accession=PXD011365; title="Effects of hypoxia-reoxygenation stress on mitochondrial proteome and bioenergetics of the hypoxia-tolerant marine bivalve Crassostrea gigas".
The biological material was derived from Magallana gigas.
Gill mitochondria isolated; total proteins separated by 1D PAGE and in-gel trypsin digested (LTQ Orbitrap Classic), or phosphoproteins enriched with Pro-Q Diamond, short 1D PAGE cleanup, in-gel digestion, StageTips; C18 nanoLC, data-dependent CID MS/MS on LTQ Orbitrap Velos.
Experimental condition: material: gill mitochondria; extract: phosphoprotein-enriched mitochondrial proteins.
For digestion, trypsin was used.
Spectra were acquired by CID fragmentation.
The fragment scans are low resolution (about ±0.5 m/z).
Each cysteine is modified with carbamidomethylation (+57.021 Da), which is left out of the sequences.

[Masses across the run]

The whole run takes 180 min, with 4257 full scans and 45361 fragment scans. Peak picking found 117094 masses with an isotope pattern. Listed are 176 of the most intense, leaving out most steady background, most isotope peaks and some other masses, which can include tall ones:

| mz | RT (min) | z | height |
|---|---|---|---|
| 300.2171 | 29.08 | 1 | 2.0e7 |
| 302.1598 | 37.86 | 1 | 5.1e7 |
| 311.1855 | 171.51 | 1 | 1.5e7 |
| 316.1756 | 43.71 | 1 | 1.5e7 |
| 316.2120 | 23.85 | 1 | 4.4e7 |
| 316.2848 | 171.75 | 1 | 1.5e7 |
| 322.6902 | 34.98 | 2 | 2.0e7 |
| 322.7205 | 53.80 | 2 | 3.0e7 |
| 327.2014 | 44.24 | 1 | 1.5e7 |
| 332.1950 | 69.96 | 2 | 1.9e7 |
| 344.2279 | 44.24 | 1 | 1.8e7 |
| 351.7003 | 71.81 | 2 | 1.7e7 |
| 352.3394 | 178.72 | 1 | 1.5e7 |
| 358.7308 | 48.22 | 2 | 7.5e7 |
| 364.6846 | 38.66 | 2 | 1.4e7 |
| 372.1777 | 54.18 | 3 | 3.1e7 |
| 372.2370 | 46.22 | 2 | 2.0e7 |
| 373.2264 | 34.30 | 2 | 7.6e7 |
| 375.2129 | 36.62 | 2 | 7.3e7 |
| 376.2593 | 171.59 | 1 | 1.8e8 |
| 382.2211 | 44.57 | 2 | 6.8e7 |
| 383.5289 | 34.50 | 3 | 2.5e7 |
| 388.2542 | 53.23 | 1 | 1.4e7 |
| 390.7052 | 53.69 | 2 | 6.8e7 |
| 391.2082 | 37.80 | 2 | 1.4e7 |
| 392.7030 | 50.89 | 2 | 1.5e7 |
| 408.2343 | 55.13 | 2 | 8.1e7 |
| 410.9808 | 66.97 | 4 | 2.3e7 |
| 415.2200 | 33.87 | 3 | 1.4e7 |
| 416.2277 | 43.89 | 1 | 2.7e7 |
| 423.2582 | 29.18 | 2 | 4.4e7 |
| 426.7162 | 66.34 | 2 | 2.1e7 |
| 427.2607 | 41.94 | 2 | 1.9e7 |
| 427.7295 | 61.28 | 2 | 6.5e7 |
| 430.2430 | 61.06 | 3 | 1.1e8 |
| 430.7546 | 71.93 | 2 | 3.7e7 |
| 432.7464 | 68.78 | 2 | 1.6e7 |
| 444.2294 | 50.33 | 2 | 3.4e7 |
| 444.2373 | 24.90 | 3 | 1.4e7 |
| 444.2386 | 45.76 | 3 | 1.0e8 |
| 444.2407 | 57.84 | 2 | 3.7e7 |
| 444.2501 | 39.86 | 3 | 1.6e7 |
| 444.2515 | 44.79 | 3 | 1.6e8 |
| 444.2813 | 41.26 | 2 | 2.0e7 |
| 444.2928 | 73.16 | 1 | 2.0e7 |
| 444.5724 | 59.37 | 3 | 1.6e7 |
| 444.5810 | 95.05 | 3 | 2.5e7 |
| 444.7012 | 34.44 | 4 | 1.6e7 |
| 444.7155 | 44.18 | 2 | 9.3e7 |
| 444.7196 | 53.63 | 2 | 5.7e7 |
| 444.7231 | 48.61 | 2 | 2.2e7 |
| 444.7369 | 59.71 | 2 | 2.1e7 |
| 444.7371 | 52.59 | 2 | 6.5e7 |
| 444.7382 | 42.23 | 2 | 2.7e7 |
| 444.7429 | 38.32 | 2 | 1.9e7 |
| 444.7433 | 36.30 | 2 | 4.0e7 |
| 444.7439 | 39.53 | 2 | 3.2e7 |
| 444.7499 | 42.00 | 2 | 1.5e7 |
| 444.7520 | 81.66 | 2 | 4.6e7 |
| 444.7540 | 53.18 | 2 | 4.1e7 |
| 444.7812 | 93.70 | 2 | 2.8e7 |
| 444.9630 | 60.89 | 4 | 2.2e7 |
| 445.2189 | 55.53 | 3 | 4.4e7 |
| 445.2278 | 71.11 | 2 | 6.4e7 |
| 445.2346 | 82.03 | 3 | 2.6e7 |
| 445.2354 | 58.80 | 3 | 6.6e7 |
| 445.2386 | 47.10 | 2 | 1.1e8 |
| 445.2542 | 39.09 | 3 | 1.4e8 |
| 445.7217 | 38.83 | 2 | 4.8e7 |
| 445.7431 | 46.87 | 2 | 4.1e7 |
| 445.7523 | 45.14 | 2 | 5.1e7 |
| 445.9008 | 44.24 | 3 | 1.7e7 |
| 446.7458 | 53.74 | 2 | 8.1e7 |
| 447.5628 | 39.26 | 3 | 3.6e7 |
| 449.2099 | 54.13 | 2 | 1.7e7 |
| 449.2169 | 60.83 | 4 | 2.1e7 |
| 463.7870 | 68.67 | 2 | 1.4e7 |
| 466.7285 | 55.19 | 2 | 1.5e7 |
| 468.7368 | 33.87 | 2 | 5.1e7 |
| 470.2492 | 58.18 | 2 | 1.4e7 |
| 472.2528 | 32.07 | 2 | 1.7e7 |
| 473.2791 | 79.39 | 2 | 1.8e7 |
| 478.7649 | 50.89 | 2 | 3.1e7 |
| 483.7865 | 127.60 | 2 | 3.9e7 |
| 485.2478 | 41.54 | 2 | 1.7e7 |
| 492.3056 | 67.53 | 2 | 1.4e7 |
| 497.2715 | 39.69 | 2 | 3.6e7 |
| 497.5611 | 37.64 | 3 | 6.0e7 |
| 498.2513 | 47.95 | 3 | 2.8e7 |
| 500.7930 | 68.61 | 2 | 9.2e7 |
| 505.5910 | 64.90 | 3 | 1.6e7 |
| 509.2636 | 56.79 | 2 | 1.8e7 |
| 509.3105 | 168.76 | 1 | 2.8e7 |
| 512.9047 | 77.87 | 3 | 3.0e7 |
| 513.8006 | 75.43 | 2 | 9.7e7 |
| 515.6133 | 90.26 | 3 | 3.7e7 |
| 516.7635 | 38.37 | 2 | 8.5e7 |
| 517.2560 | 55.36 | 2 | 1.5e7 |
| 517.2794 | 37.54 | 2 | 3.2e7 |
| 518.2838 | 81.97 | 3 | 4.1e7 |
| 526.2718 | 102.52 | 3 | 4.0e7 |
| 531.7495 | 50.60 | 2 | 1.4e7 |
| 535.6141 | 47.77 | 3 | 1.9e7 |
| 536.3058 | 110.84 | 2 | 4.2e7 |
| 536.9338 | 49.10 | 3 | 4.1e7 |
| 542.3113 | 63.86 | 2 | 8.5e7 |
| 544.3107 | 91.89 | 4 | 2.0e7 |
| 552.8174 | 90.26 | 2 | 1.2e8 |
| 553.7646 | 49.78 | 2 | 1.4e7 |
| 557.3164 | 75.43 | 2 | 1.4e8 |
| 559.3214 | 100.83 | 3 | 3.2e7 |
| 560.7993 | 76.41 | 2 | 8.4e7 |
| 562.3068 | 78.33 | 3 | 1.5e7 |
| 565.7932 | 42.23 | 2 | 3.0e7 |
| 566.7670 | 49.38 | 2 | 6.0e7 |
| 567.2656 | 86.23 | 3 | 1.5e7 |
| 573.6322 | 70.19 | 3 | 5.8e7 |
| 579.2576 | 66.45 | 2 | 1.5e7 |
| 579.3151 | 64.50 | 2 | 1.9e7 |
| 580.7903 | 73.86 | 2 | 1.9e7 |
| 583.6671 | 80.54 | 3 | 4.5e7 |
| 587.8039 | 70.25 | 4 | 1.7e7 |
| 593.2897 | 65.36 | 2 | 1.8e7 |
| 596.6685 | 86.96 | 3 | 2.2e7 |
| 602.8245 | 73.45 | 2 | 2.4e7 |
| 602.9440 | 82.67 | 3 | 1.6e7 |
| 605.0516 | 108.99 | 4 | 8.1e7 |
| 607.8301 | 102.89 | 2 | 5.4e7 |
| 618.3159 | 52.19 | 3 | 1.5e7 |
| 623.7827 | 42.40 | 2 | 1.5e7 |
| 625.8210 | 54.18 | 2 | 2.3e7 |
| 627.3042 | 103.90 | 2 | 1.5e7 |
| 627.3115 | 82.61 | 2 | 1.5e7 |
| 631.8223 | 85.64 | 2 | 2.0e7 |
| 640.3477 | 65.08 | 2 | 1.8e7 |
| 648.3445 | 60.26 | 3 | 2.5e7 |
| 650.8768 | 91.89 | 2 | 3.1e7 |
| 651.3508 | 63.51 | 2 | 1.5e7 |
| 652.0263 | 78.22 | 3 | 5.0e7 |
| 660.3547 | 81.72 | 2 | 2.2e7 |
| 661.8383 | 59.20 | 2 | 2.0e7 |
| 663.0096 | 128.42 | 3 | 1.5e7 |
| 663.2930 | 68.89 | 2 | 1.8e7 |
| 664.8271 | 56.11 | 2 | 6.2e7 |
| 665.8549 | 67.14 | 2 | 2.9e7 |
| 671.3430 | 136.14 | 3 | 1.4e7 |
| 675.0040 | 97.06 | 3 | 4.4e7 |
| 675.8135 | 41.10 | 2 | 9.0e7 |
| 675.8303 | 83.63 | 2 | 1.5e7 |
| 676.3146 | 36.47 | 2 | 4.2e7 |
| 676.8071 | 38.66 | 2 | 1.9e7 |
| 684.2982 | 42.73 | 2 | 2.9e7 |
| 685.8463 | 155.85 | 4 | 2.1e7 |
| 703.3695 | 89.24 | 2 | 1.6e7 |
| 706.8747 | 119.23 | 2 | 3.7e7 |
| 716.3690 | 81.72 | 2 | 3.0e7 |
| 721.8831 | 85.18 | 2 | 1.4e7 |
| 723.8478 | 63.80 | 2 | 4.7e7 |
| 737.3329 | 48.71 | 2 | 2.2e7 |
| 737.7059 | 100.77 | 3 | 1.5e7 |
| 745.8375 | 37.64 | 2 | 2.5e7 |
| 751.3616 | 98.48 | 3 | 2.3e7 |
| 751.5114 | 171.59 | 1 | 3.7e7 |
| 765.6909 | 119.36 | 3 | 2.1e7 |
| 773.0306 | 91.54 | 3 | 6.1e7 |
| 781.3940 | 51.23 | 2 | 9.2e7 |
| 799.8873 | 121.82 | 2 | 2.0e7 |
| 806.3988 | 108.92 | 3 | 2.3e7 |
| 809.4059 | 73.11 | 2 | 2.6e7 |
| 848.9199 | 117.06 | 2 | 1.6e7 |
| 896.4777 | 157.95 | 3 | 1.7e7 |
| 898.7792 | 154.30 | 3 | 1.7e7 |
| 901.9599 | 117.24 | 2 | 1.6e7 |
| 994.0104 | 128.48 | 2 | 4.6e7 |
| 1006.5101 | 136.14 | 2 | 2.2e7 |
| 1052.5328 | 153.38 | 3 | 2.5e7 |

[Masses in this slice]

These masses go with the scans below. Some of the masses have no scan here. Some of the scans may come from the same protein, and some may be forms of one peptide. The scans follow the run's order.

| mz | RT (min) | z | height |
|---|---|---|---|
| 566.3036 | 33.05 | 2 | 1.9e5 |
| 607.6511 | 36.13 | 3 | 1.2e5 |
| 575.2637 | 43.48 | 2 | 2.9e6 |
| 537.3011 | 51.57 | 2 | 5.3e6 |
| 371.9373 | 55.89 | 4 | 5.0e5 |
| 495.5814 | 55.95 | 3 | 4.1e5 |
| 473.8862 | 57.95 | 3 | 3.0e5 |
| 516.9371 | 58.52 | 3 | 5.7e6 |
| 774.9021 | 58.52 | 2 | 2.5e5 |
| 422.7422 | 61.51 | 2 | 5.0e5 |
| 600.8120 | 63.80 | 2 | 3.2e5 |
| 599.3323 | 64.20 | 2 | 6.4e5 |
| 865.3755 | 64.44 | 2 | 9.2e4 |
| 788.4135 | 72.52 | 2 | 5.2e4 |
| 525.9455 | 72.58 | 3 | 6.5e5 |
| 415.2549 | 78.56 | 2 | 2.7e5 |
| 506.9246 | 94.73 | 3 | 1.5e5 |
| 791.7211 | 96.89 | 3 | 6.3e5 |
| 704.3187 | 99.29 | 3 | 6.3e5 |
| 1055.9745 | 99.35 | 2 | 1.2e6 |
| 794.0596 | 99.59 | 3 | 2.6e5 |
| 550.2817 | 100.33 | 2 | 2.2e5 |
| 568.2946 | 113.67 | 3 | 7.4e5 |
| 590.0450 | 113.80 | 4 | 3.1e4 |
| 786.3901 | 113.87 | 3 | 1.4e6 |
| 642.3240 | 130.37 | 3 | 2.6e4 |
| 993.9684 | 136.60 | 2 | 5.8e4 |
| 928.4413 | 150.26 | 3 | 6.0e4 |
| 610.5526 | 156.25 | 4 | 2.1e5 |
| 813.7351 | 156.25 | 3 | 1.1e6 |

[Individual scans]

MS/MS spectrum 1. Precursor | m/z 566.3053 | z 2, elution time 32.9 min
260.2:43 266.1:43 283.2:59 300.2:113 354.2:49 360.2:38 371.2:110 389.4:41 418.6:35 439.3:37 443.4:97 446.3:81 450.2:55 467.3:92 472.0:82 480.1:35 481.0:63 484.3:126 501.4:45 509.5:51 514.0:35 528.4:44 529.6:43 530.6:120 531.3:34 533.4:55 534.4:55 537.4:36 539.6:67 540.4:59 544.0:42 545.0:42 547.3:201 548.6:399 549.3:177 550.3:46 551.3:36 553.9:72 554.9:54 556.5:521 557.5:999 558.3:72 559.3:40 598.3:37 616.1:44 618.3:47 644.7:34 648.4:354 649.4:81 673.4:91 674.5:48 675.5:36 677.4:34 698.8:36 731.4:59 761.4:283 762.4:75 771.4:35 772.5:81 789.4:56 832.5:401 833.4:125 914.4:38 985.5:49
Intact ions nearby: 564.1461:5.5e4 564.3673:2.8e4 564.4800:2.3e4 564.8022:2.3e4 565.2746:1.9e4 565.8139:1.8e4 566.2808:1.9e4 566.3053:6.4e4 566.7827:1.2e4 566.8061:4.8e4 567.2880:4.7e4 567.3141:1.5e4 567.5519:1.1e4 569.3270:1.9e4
Candidate: NGQALTTGEIK (confidence 0.99)
Peak identities:
* 260.2 = y2
* 389.4 = y3
* 446.3 = y4
* 547.3 = y5
* 648.4 = y6
* 761.4 = y7
* 832.5 = y8
* 300.2 = b3
* 484.3 = b5
* 985.5 = b10
* 472.0 = y9-H2O++
* 283.2 = b3-NH3
* 354.2 = b4-NH3
* 467.3 = b5-NH3
* 371.2 = b4 or y3-H2O
* 557.5 = prec-H2O++
* 649.4 = y6 M+1
* 762.4 = y7 M+1
* 833.4 = y8 M+1

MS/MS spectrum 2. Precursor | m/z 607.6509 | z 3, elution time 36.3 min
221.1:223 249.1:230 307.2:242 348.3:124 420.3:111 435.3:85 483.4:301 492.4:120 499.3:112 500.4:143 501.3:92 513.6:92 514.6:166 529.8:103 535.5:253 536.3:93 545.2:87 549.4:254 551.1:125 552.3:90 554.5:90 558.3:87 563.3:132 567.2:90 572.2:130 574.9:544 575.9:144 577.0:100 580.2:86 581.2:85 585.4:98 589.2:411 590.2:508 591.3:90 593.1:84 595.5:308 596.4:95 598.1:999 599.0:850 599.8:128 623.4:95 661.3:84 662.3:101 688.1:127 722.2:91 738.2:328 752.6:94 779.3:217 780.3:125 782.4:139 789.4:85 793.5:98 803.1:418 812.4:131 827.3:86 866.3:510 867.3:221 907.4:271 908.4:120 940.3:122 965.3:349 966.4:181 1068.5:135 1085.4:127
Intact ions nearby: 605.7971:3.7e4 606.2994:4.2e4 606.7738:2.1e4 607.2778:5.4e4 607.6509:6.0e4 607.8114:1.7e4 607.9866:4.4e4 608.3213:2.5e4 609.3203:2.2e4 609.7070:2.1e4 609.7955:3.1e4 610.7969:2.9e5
Candidate: SETEKQTMEIQQLKK (confidence 0.90)
Peak identities:
* 688.1 = y11++
* 752.6 = y12++
* 803.1 = y13++
* 589.2 = b10++
* 558.3 = b5-NH3

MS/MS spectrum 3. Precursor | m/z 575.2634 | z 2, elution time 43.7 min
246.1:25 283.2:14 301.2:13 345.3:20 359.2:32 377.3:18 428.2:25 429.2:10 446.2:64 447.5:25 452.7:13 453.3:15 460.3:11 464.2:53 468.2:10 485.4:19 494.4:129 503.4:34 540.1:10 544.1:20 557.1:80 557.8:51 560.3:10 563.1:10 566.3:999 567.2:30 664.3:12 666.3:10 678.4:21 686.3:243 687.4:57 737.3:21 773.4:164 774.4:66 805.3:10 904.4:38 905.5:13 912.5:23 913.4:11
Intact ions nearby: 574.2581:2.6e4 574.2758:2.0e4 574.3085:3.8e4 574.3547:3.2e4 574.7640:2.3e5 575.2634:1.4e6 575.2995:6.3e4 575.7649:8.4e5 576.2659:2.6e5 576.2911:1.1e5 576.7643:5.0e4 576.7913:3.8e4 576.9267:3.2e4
Candidate: SGTMSPEDGLR (confidence 0.99)
Peak identities:
* 345.3 = y3
* 686.3 = y6
* 773.4 = y7
* 904.4 = y8
* 503.4 = y9++
* 246.1 = b3
* 464.2 = b5
* 805.3 = b8
* 494.4 = y9-H2O++
* 359.2 = b4-H2O
* 446.2 = b5-H2O
* 566.3 = prec-H2O++
* 687.4 = y6 M+1
* 774.4 = y7 M+1
* 905.5 = y8 M+1

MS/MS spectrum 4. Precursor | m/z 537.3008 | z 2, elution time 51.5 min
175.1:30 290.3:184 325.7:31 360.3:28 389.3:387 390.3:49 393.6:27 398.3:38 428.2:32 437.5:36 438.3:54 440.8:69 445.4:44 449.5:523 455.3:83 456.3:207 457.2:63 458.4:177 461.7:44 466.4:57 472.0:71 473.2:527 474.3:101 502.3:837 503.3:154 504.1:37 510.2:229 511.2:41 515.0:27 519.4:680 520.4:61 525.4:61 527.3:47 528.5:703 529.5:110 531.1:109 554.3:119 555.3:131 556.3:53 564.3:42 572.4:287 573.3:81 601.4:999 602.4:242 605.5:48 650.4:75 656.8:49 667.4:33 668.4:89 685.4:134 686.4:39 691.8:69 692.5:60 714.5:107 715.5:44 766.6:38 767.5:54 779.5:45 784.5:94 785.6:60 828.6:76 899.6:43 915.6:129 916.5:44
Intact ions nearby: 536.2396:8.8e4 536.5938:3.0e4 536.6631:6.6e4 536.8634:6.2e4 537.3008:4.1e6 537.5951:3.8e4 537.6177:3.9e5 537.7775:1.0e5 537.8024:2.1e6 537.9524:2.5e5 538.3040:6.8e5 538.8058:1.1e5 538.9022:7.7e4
Candidate: ASSNLVIVDR (confidence 0.99)
Peak identities:
* 175.1 = y1
* 290.3 = y2
* 389.3 = y3
* 502.3 = y4
* 601.4 = y5
* 714.5 = y6
* 828.6 = y7
* 915.6 = y8
* 458.4 = y8++
* 360.3 = b4
* 473.2 = b5
* 572.4 = b6
* 685.4 = b7
* 784.5 = b8
* 899.6 = b9
* 449.5 = y8-H2O++
* 455.3 = b5-H2O
* 456.3 = b5-NH3
* 554.3 = b6-H2O
* 555.3 = b6-NH3
* 667.4 = b7-H2O
* 668.4 = b7-NH3
* 766.6 = b8-H2O
* 767.5 = b8-NH3
* 528.5 = prec-H2O++
* 390.3 = y3 M+1
* 457.2 = b5-NH3 M+1
* 474.3 = b5 M+1
* 503.3 = y4 M+1
* 556.3 = b6-NH3 M+1
* 573.3 = b6 M+1
* 602.4 = y5 M+1
* 686.4 = b7 M+1
* 715.5 = y6 M+1
* 785.6 = b8 M+1
* 916.5 = y8 M+1

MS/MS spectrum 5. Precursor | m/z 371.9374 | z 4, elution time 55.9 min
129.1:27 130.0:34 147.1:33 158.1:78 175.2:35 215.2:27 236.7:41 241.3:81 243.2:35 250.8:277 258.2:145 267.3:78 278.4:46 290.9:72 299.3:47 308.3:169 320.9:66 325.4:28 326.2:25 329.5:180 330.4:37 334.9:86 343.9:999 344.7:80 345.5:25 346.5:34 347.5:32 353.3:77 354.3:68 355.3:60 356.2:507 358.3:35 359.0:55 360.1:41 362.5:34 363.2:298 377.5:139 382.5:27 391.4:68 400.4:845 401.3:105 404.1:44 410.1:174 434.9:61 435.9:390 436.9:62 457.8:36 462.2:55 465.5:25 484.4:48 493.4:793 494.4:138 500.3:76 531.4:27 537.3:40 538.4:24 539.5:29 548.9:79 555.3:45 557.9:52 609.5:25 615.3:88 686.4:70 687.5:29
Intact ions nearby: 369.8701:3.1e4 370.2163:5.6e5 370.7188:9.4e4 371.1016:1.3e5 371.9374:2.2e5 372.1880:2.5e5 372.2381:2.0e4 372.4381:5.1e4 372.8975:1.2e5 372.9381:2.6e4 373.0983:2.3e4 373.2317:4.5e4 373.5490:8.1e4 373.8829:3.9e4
Candidate: TRIEDALMNHER (confidence 0.99)
Peak identities:
* 175.2 = y1
* 555.3 = y4
* 435.9 = y7++
* 493.4 = y8++
* 329.5 = y8+++
* 410.1 = y10+++
* 258.2 = b2
* 500.3 = b4
* 250.8 = b4++
* 615.3 = b5
* 308.3 = b5++
* 343.9 = b6++
* 158.1 = y1-NH3
* 537.3 = y4-H2O
* 353.3 = b3-H2O
* 400.4 = y6++ or b7++

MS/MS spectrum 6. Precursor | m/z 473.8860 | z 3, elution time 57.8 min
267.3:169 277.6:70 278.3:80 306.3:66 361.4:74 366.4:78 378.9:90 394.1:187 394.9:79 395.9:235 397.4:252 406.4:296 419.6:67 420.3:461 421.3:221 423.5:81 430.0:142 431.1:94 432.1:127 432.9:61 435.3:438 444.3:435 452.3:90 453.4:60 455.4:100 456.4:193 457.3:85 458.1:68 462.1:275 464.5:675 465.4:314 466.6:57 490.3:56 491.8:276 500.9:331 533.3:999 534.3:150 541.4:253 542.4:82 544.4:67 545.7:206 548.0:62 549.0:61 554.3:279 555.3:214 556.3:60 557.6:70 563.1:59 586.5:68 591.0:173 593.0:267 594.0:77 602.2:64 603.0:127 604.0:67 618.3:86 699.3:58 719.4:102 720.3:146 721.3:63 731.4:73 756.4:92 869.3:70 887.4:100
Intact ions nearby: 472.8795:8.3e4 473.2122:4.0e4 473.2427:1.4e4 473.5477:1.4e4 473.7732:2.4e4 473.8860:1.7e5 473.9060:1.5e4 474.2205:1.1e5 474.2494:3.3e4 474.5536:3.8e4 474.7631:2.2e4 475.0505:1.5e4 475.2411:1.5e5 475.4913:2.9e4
Candidate: N(+0.98)GRPTGDGMLNMR (confidence 0.50); else other (confidence 0.50)
Peak identities:
* 306.3 = y2
* 420.3 = y3
* 533.3 = y4
* 267.3 = y4++
* 361.4 = y6++
* 699.3 = b7
* 756.4 = b8
* 378.9 = b8++
* 887.4 = b9
* 444.3 = b9++
* 500.9 = b10++
* 869.3 = b9-H2O
* 435.3 = b9-H2O++
* 491.8 = b10-H2O++
* 534.3 = y4 M+1

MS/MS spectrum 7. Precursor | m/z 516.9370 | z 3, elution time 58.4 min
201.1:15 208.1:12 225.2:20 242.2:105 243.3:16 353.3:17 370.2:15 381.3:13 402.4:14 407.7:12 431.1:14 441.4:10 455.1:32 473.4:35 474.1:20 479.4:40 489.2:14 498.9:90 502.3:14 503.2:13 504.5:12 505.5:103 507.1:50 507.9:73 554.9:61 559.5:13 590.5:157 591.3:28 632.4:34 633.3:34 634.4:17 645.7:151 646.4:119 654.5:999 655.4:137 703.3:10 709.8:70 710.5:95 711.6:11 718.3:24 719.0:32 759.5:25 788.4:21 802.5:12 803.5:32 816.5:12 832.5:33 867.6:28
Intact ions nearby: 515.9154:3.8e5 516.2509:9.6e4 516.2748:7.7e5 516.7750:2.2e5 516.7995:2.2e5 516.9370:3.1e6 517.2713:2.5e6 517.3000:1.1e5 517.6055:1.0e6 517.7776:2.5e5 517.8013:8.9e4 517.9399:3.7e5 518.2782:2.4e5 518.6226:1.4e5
Candidate: LQQAAEAYKELER (confidence 0.95)
Peak identities:
* 455.1 = y7++
* 554.9 = y9++
* 590.5 = y10++
* 654.5 = y11++
* 718.3 = y12++
* 479.4 = y12+++
* 242.2 = b2
* 645.7 = y11-H2O++ or y11-NH3++

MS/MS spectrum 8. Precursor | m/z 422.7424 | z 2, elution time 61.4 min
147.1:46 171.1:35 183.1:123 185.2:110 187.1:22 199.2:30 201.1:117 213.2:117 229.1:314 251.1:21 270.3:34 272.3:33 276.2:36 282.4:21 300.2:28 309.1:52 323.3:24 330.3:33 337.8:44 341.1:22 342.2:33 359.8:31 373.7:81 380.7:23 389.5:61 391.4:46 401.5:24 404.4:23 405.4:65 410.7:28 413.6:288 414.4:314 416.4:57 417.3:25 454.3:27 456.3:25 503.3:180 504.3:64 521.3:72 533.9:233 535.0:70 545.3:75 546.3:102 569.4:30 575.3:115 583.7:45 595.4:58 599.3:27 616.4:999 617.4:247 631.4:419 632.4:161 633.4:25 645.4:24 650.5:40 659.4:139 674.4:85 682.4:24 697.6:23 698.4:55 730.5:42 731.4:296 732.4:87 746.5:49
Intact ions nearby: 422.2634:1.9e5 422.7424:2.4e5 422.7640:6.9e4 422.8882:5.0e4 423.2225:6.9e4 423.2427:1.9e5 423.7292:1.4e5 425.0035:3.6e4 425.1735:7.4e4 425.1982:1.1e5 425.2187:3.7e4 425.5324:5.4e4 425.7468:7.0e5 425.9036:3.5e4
Candidate: LDINLEK (confidence 0.90)
Peak identities:
* 147.1 = y1
* 276.2 = y2
* 503.3 = y4
* 616.4 = y5
* 731.4 = y6
* 229.1 = b2
* 342.2 = b3
* 456.3 = b4
* 569.4 = b5
* 698.4 = b6
* 599.3 = y5-NH3
* 201.1 = a2
* 413.6 = prec-H2O++
* 504.3 = y4 M+1
* 617.4 = y5 M+1
* 732.4 = y6 M+1

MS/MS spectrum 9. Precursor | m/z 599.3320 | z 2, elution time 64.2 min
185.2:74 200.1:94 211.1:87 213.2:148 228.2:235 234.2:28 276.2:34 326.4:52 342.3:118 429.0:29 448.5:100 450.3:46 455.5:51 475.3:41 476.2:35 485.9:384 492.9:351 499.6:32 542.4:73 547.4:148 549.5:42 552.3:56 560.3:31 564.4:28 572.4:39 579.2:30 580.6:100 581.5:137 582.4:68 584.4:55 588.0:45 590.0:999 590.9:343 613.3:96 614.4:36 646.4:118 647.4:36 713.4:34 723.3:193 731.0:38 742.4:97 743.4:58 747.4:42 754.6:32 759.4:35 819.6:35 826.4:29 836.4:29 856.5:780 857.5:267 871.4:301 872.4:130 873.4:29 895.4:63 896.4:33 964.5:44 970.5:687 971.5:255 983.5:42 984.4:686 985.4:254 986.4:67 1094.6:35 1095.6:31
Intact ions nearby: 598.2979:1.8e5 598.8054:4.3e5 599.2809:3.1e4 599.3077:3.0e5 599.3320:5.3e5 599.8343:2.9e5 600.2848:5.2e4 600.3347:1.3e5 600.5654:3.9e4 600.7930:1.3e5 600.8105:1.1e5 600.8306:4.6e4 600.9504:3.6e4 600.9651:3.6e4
Candidate: NINPLGNIQSK (confidence 0.99)
Peak identities:
* 234.2 = y2
* 475.3 = y4
* 646.4 = y6
* 759.4 = y7
* 856.5 = y8
* 970.5 = y9
* 485.9 = y9++
* 542.4 = y10++
* 228.2 = b2
* 342.3 = b3
* 552.3 = b5
* 723.3 = b7
* 836.4 = b8
* 964.5 = b9
* 742.4 = y7-NH3
* 211.1 = b2-NH3
* 200.1 = a2
* 590.0 = prec-H2O++
* 647.4 = y6 M+1
* 743.4 = y7-NH3 M+1
* 857.5 = y8 M+1
* 971.5 = y9 M+1

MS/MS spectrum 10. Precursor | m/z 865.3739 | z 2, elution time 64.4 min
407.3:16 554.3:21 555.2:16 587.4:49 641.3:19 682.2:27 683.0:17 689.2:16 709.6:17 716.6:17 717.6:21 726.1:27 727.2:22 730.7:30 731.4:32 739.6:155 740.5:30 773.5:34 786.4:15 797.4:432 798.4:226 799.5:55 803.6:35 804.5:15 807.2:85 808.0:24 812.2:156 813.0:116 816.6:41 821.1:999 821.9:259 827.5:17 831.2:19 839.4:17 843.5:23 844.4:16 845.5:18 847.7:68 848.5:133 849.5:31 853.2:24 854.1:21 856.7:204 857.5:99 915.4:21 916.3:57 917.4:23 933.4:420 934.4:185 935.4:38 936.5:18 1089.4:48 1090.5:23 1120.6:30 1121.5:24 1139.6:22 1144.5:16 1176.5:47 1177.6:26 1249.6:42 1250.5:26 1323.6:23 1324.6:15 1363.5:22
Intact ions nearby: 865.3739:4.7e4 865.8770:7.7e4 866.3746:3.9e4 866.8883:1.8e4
Candidate: YDQFSRPPEENNYA (confidence 0.99)
Peak identities:
* 933.4 = y8
* 1089.4 = y9
* 1176.5 = y10
* 1323.6 = y11
* 554.3 = b4
* 641.3 = b5
* 797.4 = b6
* 1120.6 = b9
* 1249.6 = b10
* 1363.5 = b11
* 739.6 = b12++
* 821.1 = b13++
* 915.4 = y8-H2O
* 916.3 = y8-NH3
* 856.7 = prec-H2O++
* 798.4 = b6 M+1
* 917.4 = y8-NH3 M+1
* 934.4 = y8 M+1
* 1090.5 = y9 M+1
* 1121.5 = b9 M+1
* 1177.6 = y10 M+1
* 1250.5 = b10 M+1
* 1324.6 = y11 M+1

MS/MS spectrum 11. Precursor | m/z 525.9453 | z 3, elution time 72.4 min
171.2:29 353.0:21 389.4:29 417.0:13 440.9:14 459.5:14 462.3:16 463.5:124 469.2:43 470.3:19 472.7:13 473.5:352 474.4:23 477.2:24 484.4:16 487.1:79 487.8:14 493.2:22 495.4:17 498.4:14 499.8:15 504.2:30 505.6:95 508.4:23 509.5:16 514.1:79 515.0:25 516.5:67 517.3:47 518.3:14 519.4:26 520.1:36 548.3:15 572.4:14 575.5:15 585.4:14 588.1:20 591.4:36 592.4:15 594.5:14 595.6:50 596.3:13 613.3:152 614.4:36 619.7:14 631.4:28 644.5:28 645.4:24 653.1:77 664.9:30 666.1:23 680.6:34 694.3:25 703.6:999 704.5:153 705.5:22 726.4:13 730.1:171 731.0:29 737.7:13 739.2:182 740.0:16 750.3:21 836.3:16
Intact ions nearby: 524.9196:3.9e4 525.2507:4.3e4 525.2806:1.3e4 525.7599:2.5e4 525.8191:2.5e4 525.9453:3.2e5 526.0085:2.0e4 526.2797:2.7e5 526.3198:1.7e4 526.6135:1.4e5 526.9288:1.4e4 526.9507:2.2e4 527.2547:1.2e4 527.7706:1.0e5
Candidate: VATDEDLKLSDTLR (confidence 0.99)
Peak identities:
* 389.4 = y3
* 591.4 = y5
* 704.5 = y6
* 473.5 = y8++
* 595.6 = y10++
* 653.1 = y11++
* 703.6 = y12++
* 739.2 = y13++
* 171.2 = b2
* 631.4 = b6
* 463.5 = y12-H2O+++
* 730.1 = y13-H2O++
* 613.3 = b6-H2O
* 592.4 = y5 M+1
* 614.4 = b6-H2O M+1
* 705.5 = y6 M+1

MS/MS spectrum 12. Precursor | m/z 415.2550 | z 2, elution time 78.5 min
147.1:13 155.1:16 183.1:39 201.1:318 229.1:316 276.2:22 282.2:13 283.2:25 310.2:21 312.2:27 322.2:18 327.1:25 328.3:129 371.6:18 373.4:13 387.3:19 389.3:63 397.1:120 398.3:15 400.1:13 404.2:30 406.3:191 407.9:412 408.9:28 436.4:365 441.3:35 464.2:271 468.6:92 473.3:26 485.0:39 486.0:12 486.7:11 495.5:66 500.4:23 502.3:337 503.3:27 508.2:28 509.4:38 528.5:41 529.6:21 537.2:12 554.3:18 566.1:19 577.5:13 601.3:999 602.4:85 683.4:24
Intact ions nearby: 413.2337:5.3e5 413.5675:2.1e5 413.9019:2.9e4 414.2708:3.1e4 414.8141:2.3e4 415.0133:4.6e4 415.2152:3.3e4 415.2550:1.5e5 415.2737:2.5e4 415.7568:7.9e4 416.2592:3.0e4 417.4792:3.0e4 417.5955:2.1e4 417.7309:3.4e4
Candidate: DLVILEK (confidence 0.99)
Peak identities:
* 147.1 = y1
* 276.2 = y2
* 389.3 = y3
* 502.3 = y4
* 601.3 = y5
* 229.1 = b2
* 328.3 = b3
* 441.3 = b4
* 683.4 = b6
* 310.2 = b3-H2O
* 201.1 = a2
* 406.3 = prec-H2O++
* 503.3 = y4 M+1
* 602.4 = y5 M+1

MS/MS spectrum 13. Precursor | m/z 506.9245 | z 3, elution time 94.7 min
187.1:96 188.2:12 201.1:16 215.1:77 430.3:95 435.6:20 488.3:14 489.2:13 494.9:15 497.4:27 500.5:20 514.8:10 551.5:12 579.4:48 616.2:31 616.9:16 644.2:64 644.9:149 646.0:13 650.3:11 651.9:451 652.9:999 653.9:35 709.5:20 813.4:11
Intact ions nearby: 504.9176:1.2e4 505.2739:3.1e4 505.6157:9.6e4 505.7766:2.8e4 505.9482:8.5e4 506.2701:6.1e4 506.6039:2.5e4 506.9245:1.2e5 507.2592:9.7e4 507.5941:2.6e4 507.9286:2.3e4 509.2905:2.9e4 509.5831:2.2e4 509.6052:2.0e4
Candidate: TLFESYKNDVFR (confidence 0.90)
Peak identities:
* 579.4 = y9++
* 652.9 = y10++
* 215.1 = b2
* 187.1 = a2

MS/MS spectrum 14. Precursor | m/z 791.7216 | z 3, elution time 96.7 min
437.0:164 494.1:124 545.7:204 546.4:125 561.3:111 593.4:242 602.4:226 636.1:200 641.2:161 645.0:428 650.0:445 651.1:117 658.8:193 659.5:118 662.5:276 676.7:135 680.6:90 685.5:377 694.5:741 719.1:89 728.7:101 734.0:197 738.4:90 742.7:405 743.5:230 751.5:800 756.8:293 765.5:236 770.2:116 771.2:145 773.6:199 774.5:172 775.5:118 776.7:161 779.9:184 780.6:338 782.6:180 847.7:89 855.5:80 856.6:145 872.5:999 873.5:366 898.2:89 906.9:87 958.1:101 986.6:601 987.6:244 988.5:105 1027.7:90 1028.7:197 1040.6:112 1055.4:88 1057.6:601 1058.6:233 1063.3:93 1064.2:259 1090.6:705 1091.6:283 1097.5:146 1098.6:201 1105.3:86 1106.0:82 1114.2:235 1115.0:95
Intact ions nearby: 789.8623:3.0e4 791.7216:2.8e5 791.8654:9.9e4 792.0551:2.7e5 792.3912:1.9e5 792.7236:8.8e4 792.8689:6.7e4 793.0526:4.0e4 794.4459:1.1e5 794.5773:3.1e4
Candidate: SGPSDM(+15.99)HIFQSIANPLTNQATK (confidence 0.99)
Peak identities:
* 561.3 = y5
* 662.5 = y6
* 872.5 = y8
* 986.6 = y9
* 1057.6 = y10
* 602.4 = b11++
* 658.8 = b12++
* 694.5 = b13++
* 751.5 = b14++
* 856.6 = b16++
* 906.9 = b17++
* 1114.2 = b21++
* 855.5 = y8-NH3
* 1040.6 = y10-NH3
* 1098.6 = b10-H2O
* 650.0 = b12-H2O++
* 685.5 = b13-H2O++
* 873.5 = y8 M+1
* 987.6 = y9 M+1
* 1058.6 = y10 M+1

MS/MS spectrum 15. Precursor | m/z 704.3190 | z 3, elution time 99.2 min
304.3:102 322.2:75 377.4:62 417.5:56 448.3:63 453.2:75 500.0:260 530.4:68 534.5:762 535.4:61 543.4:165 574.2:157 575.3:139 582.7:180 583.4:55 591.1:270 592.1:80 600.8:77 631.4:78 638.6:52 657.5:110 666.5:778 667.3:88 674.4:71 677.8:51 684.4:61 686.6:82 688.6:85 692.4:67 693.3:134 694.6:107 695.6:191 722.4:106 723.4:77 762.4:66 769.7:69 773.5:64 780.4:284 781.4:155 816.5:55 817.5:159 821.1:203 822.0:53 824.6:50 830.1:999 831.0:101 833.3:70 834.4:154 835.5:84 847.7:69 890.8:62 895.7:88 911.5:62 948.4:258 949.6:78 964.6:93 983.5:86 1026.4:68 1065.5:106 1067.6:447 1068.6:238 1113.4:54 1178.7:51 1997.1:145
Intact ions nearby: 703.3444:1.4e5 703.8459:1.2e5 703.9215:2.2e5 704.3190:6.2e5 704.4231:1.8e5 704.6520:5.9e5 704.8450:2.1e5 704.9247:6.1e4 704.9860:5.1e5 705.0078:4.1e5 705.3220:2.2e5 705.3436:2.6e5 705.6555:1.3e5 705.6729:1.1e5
Candidate: ASYMPTEMDSPQNEILER (confidence 0.99)
Peak identities:
* 304.3 = y2
* 417.5 = y3
* 530.4 = y4
* 773.5 = y6
* 500.0 = y8++
* 543.4 = y9++
* 600.8 = y10++
* 666.5 = y11++
* 830.1 = y14++
* 322.2 = b3
* 453.2 = b4
* 780.4 = b7
* 911.5 = b8
* 1026.4 = b9
* 1113.4 = b10
* 534.5 = y9-H2O++
* 657.5 = y11-H2O++
* 821.1 = y14-H2O++
* 762.4 = b7-H2O
* 895.7 = y15++ or b16-H2O++

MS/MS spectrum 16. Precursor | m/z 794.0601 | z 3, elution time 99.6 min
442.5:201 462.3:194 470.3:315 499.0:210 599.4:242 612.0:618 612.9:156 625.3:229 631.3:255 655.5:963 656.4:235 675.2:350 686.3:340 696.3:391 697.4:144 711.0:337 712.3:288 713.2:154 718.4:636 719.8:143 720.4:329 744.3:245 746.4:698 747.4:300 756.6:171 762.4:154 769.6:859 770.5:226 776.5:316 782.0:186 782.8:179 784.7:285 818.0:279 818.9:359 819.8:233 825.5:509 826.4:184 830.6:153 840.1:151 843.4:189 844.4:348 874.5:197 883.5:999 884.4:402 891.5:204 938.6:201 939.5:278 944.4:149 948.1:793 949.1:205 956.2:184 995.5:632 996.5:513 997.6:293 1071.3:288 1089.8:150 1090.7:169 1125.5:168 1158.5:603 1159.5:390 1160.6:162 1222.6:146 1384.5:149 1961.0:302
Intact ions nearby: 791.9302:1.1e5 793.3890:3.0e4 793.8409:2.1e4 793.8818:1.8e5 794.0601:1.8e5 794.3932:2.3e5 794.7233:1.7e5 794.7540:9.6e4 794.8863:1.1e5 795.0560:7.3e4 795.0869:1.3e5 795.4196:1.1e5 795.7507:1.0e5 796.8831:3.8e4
Candidate: (+42.01)-ADEKEEVVESPEIHFEPVVR (confidence 0.99)
Peak identities:
* 470.3 = y4
* 599.4 = y5
* 746.4 = y6
* 883.5 = y7
* 442.5 = y7++
* 996.5 = y8
* 499.0 = y8++
* 1222.6 = y10
* 612.0 = y10++
* 655.5 = y11++
* 719.8 = y12++
* 769.6 = y13++
* 818.9 = y14++
* 948.1 = y16++
* 675.2 = y17+++
* 718.4 = y18+++
* 756.6 = y19+++
* 744.3 = b6
* 843.4 = b7
* 1158.5 = b10
* 1384.5 = b12
* 818.0 = b14++
* 891.5 = b15++
* 956.2 = b16++
* 874.5 = y15-H2O++
* 825.5 = b7-H2O
* 995.5 = b17-H2O++
* 939.5 = y16-NH3++ or y16-H2O++
* 747.4 = y6 M+1
* 884.4 = y7 M+1
* 997.6 = y8 M+1
* 1159.5 = b10 M+1

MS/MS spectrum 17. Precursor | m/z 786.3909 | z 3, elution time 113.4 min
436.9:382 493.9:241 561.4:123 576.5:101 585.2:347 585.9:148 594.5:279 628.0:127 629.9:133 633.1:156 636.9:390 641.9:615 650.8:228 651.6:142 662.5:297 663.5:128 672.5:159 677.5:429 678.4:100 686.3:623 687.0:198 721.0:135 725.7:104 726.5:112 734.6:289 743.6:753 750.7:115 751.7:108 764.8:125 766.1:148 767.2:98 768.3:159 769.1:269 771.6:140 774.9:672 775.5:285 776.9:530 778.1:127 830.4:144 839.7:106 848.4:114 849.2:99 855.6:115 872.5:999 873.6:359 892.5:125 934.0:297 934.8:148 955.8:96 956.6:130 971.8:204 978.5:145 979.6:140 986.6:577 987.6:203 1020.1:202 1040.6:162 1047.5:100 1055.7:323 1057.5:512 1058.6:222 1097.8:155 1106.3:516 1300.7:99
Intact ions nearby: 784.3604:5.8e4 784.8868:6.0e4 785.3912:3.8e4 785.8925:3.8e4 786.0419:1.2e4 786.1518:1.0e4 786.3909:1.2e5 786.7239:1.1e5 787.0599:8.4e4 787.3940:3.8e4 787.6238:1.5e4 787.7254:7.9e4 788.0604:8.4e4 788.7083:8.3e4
Against scan 14, this peptide measures about 15.99 Da lighter. Shared peaks include scan 14's y5, y6, y8, y9 and y10. Shifted by that mass, divided by the ion's charge: that scan's b11++ to 594.5, b12++ to 650.8, b13++ to 686.3, b14++ to 743.6, b16++ to 848.4.
Candidate: SGPSDMHIFQSIANPLTNQATK (confidence 0.99)
Peak identities:
* 561.4 = y5
* 662.5 = y6
* 775.5 = y7
* 872.5 = y8
* 436.9 = y8++
* 986.6 = y9
* 493.9 = y9++
* 1057.5 = y10
* 892.5 = y16++
* 594.5 = b11++
* 1300.7 = b12
* 650.8 = b12++
* 686.3 = b13++
* 743.6 = b14++
* 848.4 = b16++
* 1020.1 = b19++
* 1055.7 = b20++
* 1106.3 = b21++
* 1040.6 = y10-NH3
* 641.9 = b12-H2O++
* 677.5 = b13-H2O++ or y18+++
* 663.5 = y6 M+1
* 873.6 = y8 M+1
* 987.6 = y9 M+1

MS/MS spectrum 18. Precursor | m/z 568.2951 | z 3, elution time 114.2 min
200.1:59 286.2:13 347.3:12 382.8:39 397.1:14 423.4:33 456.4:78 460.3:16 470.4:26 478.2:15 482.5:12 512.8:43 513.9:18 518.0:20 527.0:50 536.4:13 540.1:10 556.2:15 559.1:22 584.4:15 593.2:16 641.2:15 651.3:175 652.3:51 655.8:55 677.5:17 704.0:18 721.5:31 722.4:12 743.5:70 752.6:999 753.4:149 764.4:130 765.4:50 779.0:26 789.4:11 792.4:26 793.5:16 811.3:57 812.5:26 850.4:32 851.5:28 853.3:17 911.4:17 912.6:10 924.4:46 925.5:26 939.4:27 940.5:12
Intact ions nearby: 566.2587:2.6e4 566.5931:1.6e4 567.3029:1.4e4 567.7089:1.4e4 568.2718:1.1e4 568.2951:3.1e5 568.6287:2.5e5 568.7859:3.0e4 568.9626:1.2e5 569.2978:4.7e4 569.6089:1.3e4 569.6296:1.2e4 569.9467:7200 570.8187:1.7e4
Candidate: AKPPPADDFIDIFEK (confidence 0.99)
Peak identities:
* 423.4 = y3
* 651.3 = y5
* 764.4 = y6
* 382.8 = y6++
* 456.4 = y7++
* 752.6 = y13++
* 200.1 = b2
* 792.4 = b8
* 939.4 = b9
* 470.4 = b9++
* 527.0 = b10++
* 779.0 = b14++
* 743.5 = y13-H2O++
* 652.3 = y5 M+1
* 765.4 = y6 M+1
* 793.5 = b8 M+1
* 940.5 = b9 M+1

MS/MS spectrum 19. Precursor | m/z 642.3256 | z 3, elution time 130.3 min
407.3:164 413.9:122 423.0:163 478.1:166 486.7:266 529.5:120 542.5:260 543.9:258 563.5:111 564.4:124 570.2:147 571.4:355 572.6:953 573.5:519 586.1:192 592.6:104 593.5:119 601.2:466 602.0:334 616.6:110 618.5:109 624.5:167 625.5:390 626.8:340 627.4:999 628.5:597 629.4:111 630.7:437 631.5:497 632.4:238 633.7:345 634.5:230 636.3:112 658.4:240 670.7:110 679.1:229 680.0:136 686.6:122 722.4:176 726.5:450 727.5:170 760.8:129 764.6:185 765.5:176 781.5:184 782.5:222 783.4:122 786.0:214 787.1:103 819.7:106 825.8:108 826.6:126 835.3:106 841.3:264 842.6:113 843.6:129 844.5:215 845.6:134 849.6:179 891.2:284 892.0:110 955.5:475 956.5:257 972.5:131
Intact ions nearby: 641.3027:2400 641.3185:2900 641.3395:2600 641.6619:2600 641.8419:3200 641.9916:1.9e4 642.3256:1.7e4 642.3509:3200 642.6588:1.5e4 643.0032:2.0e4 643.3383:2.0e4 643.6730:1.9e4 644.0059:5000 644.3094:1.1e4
Candidate: unidentified

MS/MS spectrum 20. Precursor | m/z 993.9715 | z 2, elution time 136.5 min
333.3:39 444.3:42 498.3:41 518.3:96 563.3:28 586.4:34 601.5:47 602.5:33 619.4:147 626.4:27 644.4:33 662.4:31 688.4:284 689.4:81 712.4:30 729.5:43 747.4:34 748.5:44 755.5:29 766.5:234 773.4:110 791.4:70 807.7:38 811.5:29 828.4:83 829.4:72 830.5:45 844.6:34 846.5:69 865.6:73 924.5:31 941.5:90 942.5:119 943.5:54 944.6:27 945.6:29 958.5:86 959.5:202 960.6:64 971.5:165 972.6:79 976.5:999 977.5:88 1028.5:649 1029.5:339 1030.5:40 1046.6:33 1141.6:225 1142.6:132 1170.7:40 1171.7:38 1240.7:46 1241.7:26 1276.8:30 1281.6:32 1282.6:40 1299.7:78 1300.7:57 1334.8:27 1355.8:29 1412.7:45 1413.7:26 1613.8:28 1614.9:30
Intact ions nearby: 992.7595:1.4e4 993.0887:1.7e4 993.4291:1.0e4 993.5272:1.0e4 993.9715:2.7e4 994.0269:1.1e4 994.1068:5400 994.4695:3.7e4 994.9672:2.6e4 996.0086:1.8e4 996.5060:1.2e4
Candidate: EMINSGDVLGPWPEEWK (confidence 0.99)
Peak identities:
* 333.3 = y2
* 688.4 = y5
* 971.5 = y7
* 1028.5 = y8
* 1141.6 = y9
* 1240.7 = y10
* 1355.8 = y11
* 1412.7 = y12
* 1613.8 = y14
* 747.4 = b7
* 846.5 = b8
* 959.5 = b9
* 1299.7 = b12
* 444.3 = y3-H2O
* 729.5 = b7-H2O
* 828.4 = b8-H2O
* 941.5 = b9-H2O
* 942.5 = b9-NH3
* 1281.6 = b12-H2O
* 1282.6 = b12-NH3
* 689.4 = y5 M+1
* 943.5 = b9-NH3 M+1
* 960.6 = b9 M+1
* 972.6 = y7 M+1
* 1029.5 = y8 M+1
* 1142.6 = y9 M+1
* 1241.7 = y10 M+1
* 1300.7 = b12 M+1
* 1413.7 = y12 M+1
* 1614.9 = y14 M+1

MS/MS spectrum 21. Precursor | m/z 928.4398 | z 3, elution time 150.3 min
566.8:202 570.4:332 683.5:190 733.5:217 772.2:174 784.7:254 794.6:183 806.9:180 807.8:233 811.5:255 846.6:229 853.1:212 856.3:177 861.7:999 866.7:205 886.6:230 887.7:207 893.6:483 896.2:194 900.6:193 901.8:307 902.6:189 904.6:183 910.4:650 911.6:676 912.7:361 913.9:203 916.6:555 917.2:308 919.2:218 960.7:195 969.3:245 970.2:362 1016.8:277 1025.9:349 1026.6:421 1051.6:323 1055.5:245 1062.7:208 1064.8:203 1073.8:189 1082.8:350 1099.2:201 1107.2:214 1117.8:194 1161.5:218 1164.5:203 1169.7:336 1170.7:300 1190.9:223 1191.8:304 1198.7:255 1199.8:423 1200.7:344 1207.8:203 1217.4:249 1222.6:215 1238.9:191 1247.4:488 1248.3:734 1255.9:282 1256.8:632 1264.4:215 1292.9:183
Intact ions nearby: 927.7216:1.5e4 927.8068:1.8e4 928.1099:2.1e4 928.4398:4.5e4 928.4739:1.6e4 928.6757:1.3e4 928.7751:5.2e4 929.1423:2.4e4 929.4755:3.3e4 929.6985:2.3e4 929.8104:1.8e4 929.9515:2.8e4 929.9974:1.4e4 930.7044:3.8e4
Candidate: YWSLKEDEFLGN(+0.98)MNEDQLNALPR (confidence 0.50); else YWSLKEDEFLGNMN(+0.98)EDQLNALPR (confidence 0.35)
Peak identities (first sequence):
* 570.4 = y5
* 683.5 = y6
* 811.5 = y7
* 1055.5 = y9
* 1169.7 = y10
* 1117.8 = y19++
* 1051.6 = b8
* 1198.7 = b9
* 1256.8 = b21++
* 1170.7 = y10 M+1

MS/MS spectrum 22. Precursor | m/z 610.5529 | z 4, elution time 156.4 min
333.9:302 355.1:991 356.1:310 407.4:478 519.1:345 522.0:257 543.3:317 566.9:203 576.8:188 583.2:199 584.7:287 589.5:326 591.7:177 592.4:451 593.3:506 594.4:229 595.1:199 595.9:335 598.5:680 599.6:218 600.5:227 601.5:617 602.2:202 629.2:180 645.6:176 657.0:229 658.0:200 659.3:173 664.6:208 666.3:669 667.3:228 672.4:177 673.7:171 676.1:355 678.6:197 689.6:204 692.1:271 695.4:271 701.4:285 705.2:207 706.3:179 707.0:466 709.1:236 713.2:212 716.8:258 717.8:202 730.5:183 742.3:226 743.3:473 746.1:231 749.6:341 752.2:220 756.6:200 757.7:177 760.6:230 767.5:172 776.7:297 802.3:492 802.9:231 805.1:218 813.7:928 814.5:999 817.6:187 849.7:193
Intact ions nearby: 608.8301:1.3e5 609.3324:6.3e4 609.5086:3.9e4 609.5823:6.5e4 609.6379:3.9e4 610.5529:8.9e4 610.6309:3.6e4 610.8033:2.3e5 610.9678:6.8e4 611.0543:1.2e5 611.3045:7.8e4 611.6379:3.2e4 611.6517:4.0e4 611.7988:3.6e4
Candidate: TADEVLLANLKDVDEFFENEK (confidence 0.98)
Peak identities:
* 519.1 = y4
* 666.3 = y5
* 543.3 = y13+++
* 849.7 = y14++
* 749.6 = b14++
* 667.3 = y5 M+1

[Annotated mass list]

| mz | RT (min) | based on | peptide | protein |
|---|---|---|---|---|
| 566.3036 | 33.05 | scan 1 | NGQALTTGEIK | Thymidine phosphorylase (A0A8W8J1Q4) |
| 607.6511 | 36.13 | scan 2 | SETEKQTMEIQQLKK | Coiled-coil domain-containing protein 90B, mitochondrial (A0A8W8KDH4) |
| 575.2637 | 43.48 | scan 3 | SGTMSPEDGLR | SH3 domain-containing protein (A0A8W8NMK0) |
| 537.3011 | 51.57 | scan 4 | ASSNLVIVDR | SH3 domain-containing protein (A0A8W8NMK0) |
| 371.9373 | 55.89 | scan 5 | TRIEDALMNHER | SH3 domain-containing protein (A0A8W8NMK0) |
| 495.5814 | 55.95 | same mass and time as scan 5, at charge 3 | TRIEDALMNHER | SH3 domain-containing protein (A0A8W8NMK0) |
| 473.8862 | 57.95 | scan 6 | N(+0.98)GRPTGDGMLNMR (uncertain) | SH3 domain-containing protein (A0A8W8NMK0), if the peptide is right |
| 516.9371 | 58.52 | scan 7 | LQQAAEAYKELER | SH3 domain-containing protein (A0A8W8NMK0) |
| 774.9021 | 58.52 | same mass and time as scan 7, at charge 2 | LQQAAEAYKELER | SH3 domain-containing protein (A0A8W8NMK0) |
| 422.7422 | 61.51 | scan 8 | LDINLEK | Coiled-coil domain-containing protein 90B, mitochondrial (A0A8W8KDH4) |
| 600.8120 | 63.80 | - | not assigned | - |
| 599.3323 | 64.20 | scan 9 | NINPLGNIQSK | Coiled-coil domain-containing protein 90B, mitochondrial (A0A8W8KDH4) |
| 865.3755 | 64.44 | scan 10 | YDQFSRPPEENNYA | SH3 domain-containing protein (A0A8W8NMK0) |
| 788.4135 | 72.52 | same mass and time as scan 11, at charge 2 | VATDEDLKLSDTLR | Sorting nexin (K1PEW1) |
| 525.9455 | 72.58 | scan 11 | VATDEDLKLSDTLR | Sorting nexin (K1PEW1) |
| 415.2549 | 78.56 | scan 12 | DLVILEK | Coiled-coil domain-containing protein 90B, mitochondrial (A0A8W8KDH4) |
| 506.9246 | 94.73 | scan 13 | TLFESYKNDVFR | Coiled-coil domain-containing protein 90B, mitochondrial (A0A8W8KDH4) |
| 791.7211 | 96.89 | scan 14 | SGPSDM(+15.99)HIFQSIANPLTNQATK | SH3 domain-containing protein (A0A8W8NMK0) |
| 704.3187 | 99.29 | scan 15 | ASYMPTEMDSPQNEILER | SH3 domain-containing protein (A0A8W8NMK0) |
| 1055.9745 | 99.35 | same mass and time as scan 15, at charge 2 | ASYMPTEMDSPQNEILER | SH3 domain-containing protein (A0A8W8NMK0) |
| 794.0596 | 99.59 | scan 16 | (+42.01)-ADEKEEVVESPEIHFEPVVR | RanBD1 domain-containing protein (A0A8W8K9L9) |
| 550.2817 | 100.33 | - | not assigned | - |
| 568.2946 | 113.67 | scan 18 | AKPPPADDFIDIFEK | SH3 domain-containing protein (A0A8W8NMK0) |
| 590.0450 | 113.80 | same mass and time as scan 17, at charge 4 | SGPSDMHIFQSIANPLTNQATK | SH3 domain-containing protein (A0A8W8NMK0) |
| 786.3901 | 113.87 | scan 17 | SGPSDMHIFQSIANPLTNQATK | SH3 domain-containing protein (A0A8W8NMK0) |
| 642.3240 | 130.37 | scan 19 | not assigned | - |
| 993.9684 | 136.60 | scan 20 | EMINSGDVLGPWPEEWK | Thymidine phosphorylase (A0A8W8J1Q4) |
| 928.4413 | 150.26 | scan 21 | YWSLKEDEFLGN(+0.98)MNEDQLNALPR (site uncertain) | VWFD domain-containing protein (A0A8W8J1J2) |
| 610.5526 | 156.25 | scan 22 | TADEVLLANLKDVDEFFENEK | Sorting nexin (K1PEW1) |
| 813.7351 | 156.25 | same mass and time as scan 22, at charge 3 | TADEVLLANLKDVDEFFENEK | Sorting nexin (K1PEW1) |

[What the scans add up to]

- Scans 1 and 20: 2 peptides of Thymidine phosphorylase (A0A8W8J1Q4, Magallana gigas). These scans cover residues 15-25 and 64-80 of its 448 residues.
- Scans 2, 8, 9, 12 and 13: 5 peptides of Coiled-coil domain-containing protein 90B, mitochondrial (A0A8W8KDH4, Magallana gigas). These scans cover residues 94-104, 172-178, 186-200, 215-221 and 251-262 of its 284 residues.
- Scans 3, 4, 5, 7, 10, 14, 15, 17 and 18: 8 peptides of SH3 domain-containing protein (A0A8W8NMK0, Magallana gigas). These scans cover residues 77-87, 110-119, 164-185, 298-315, 334-346, 371-385, 512-523 and 562-575 of its 1032 residues. Scan 6 may belong here too.
- Scans 11 and 22: 2 peptides of Sorting nexin (CGI_10006896, K1PEW1, Magallana gigas). These scans cover residues 195-215 and 285-298 of its 407 residues.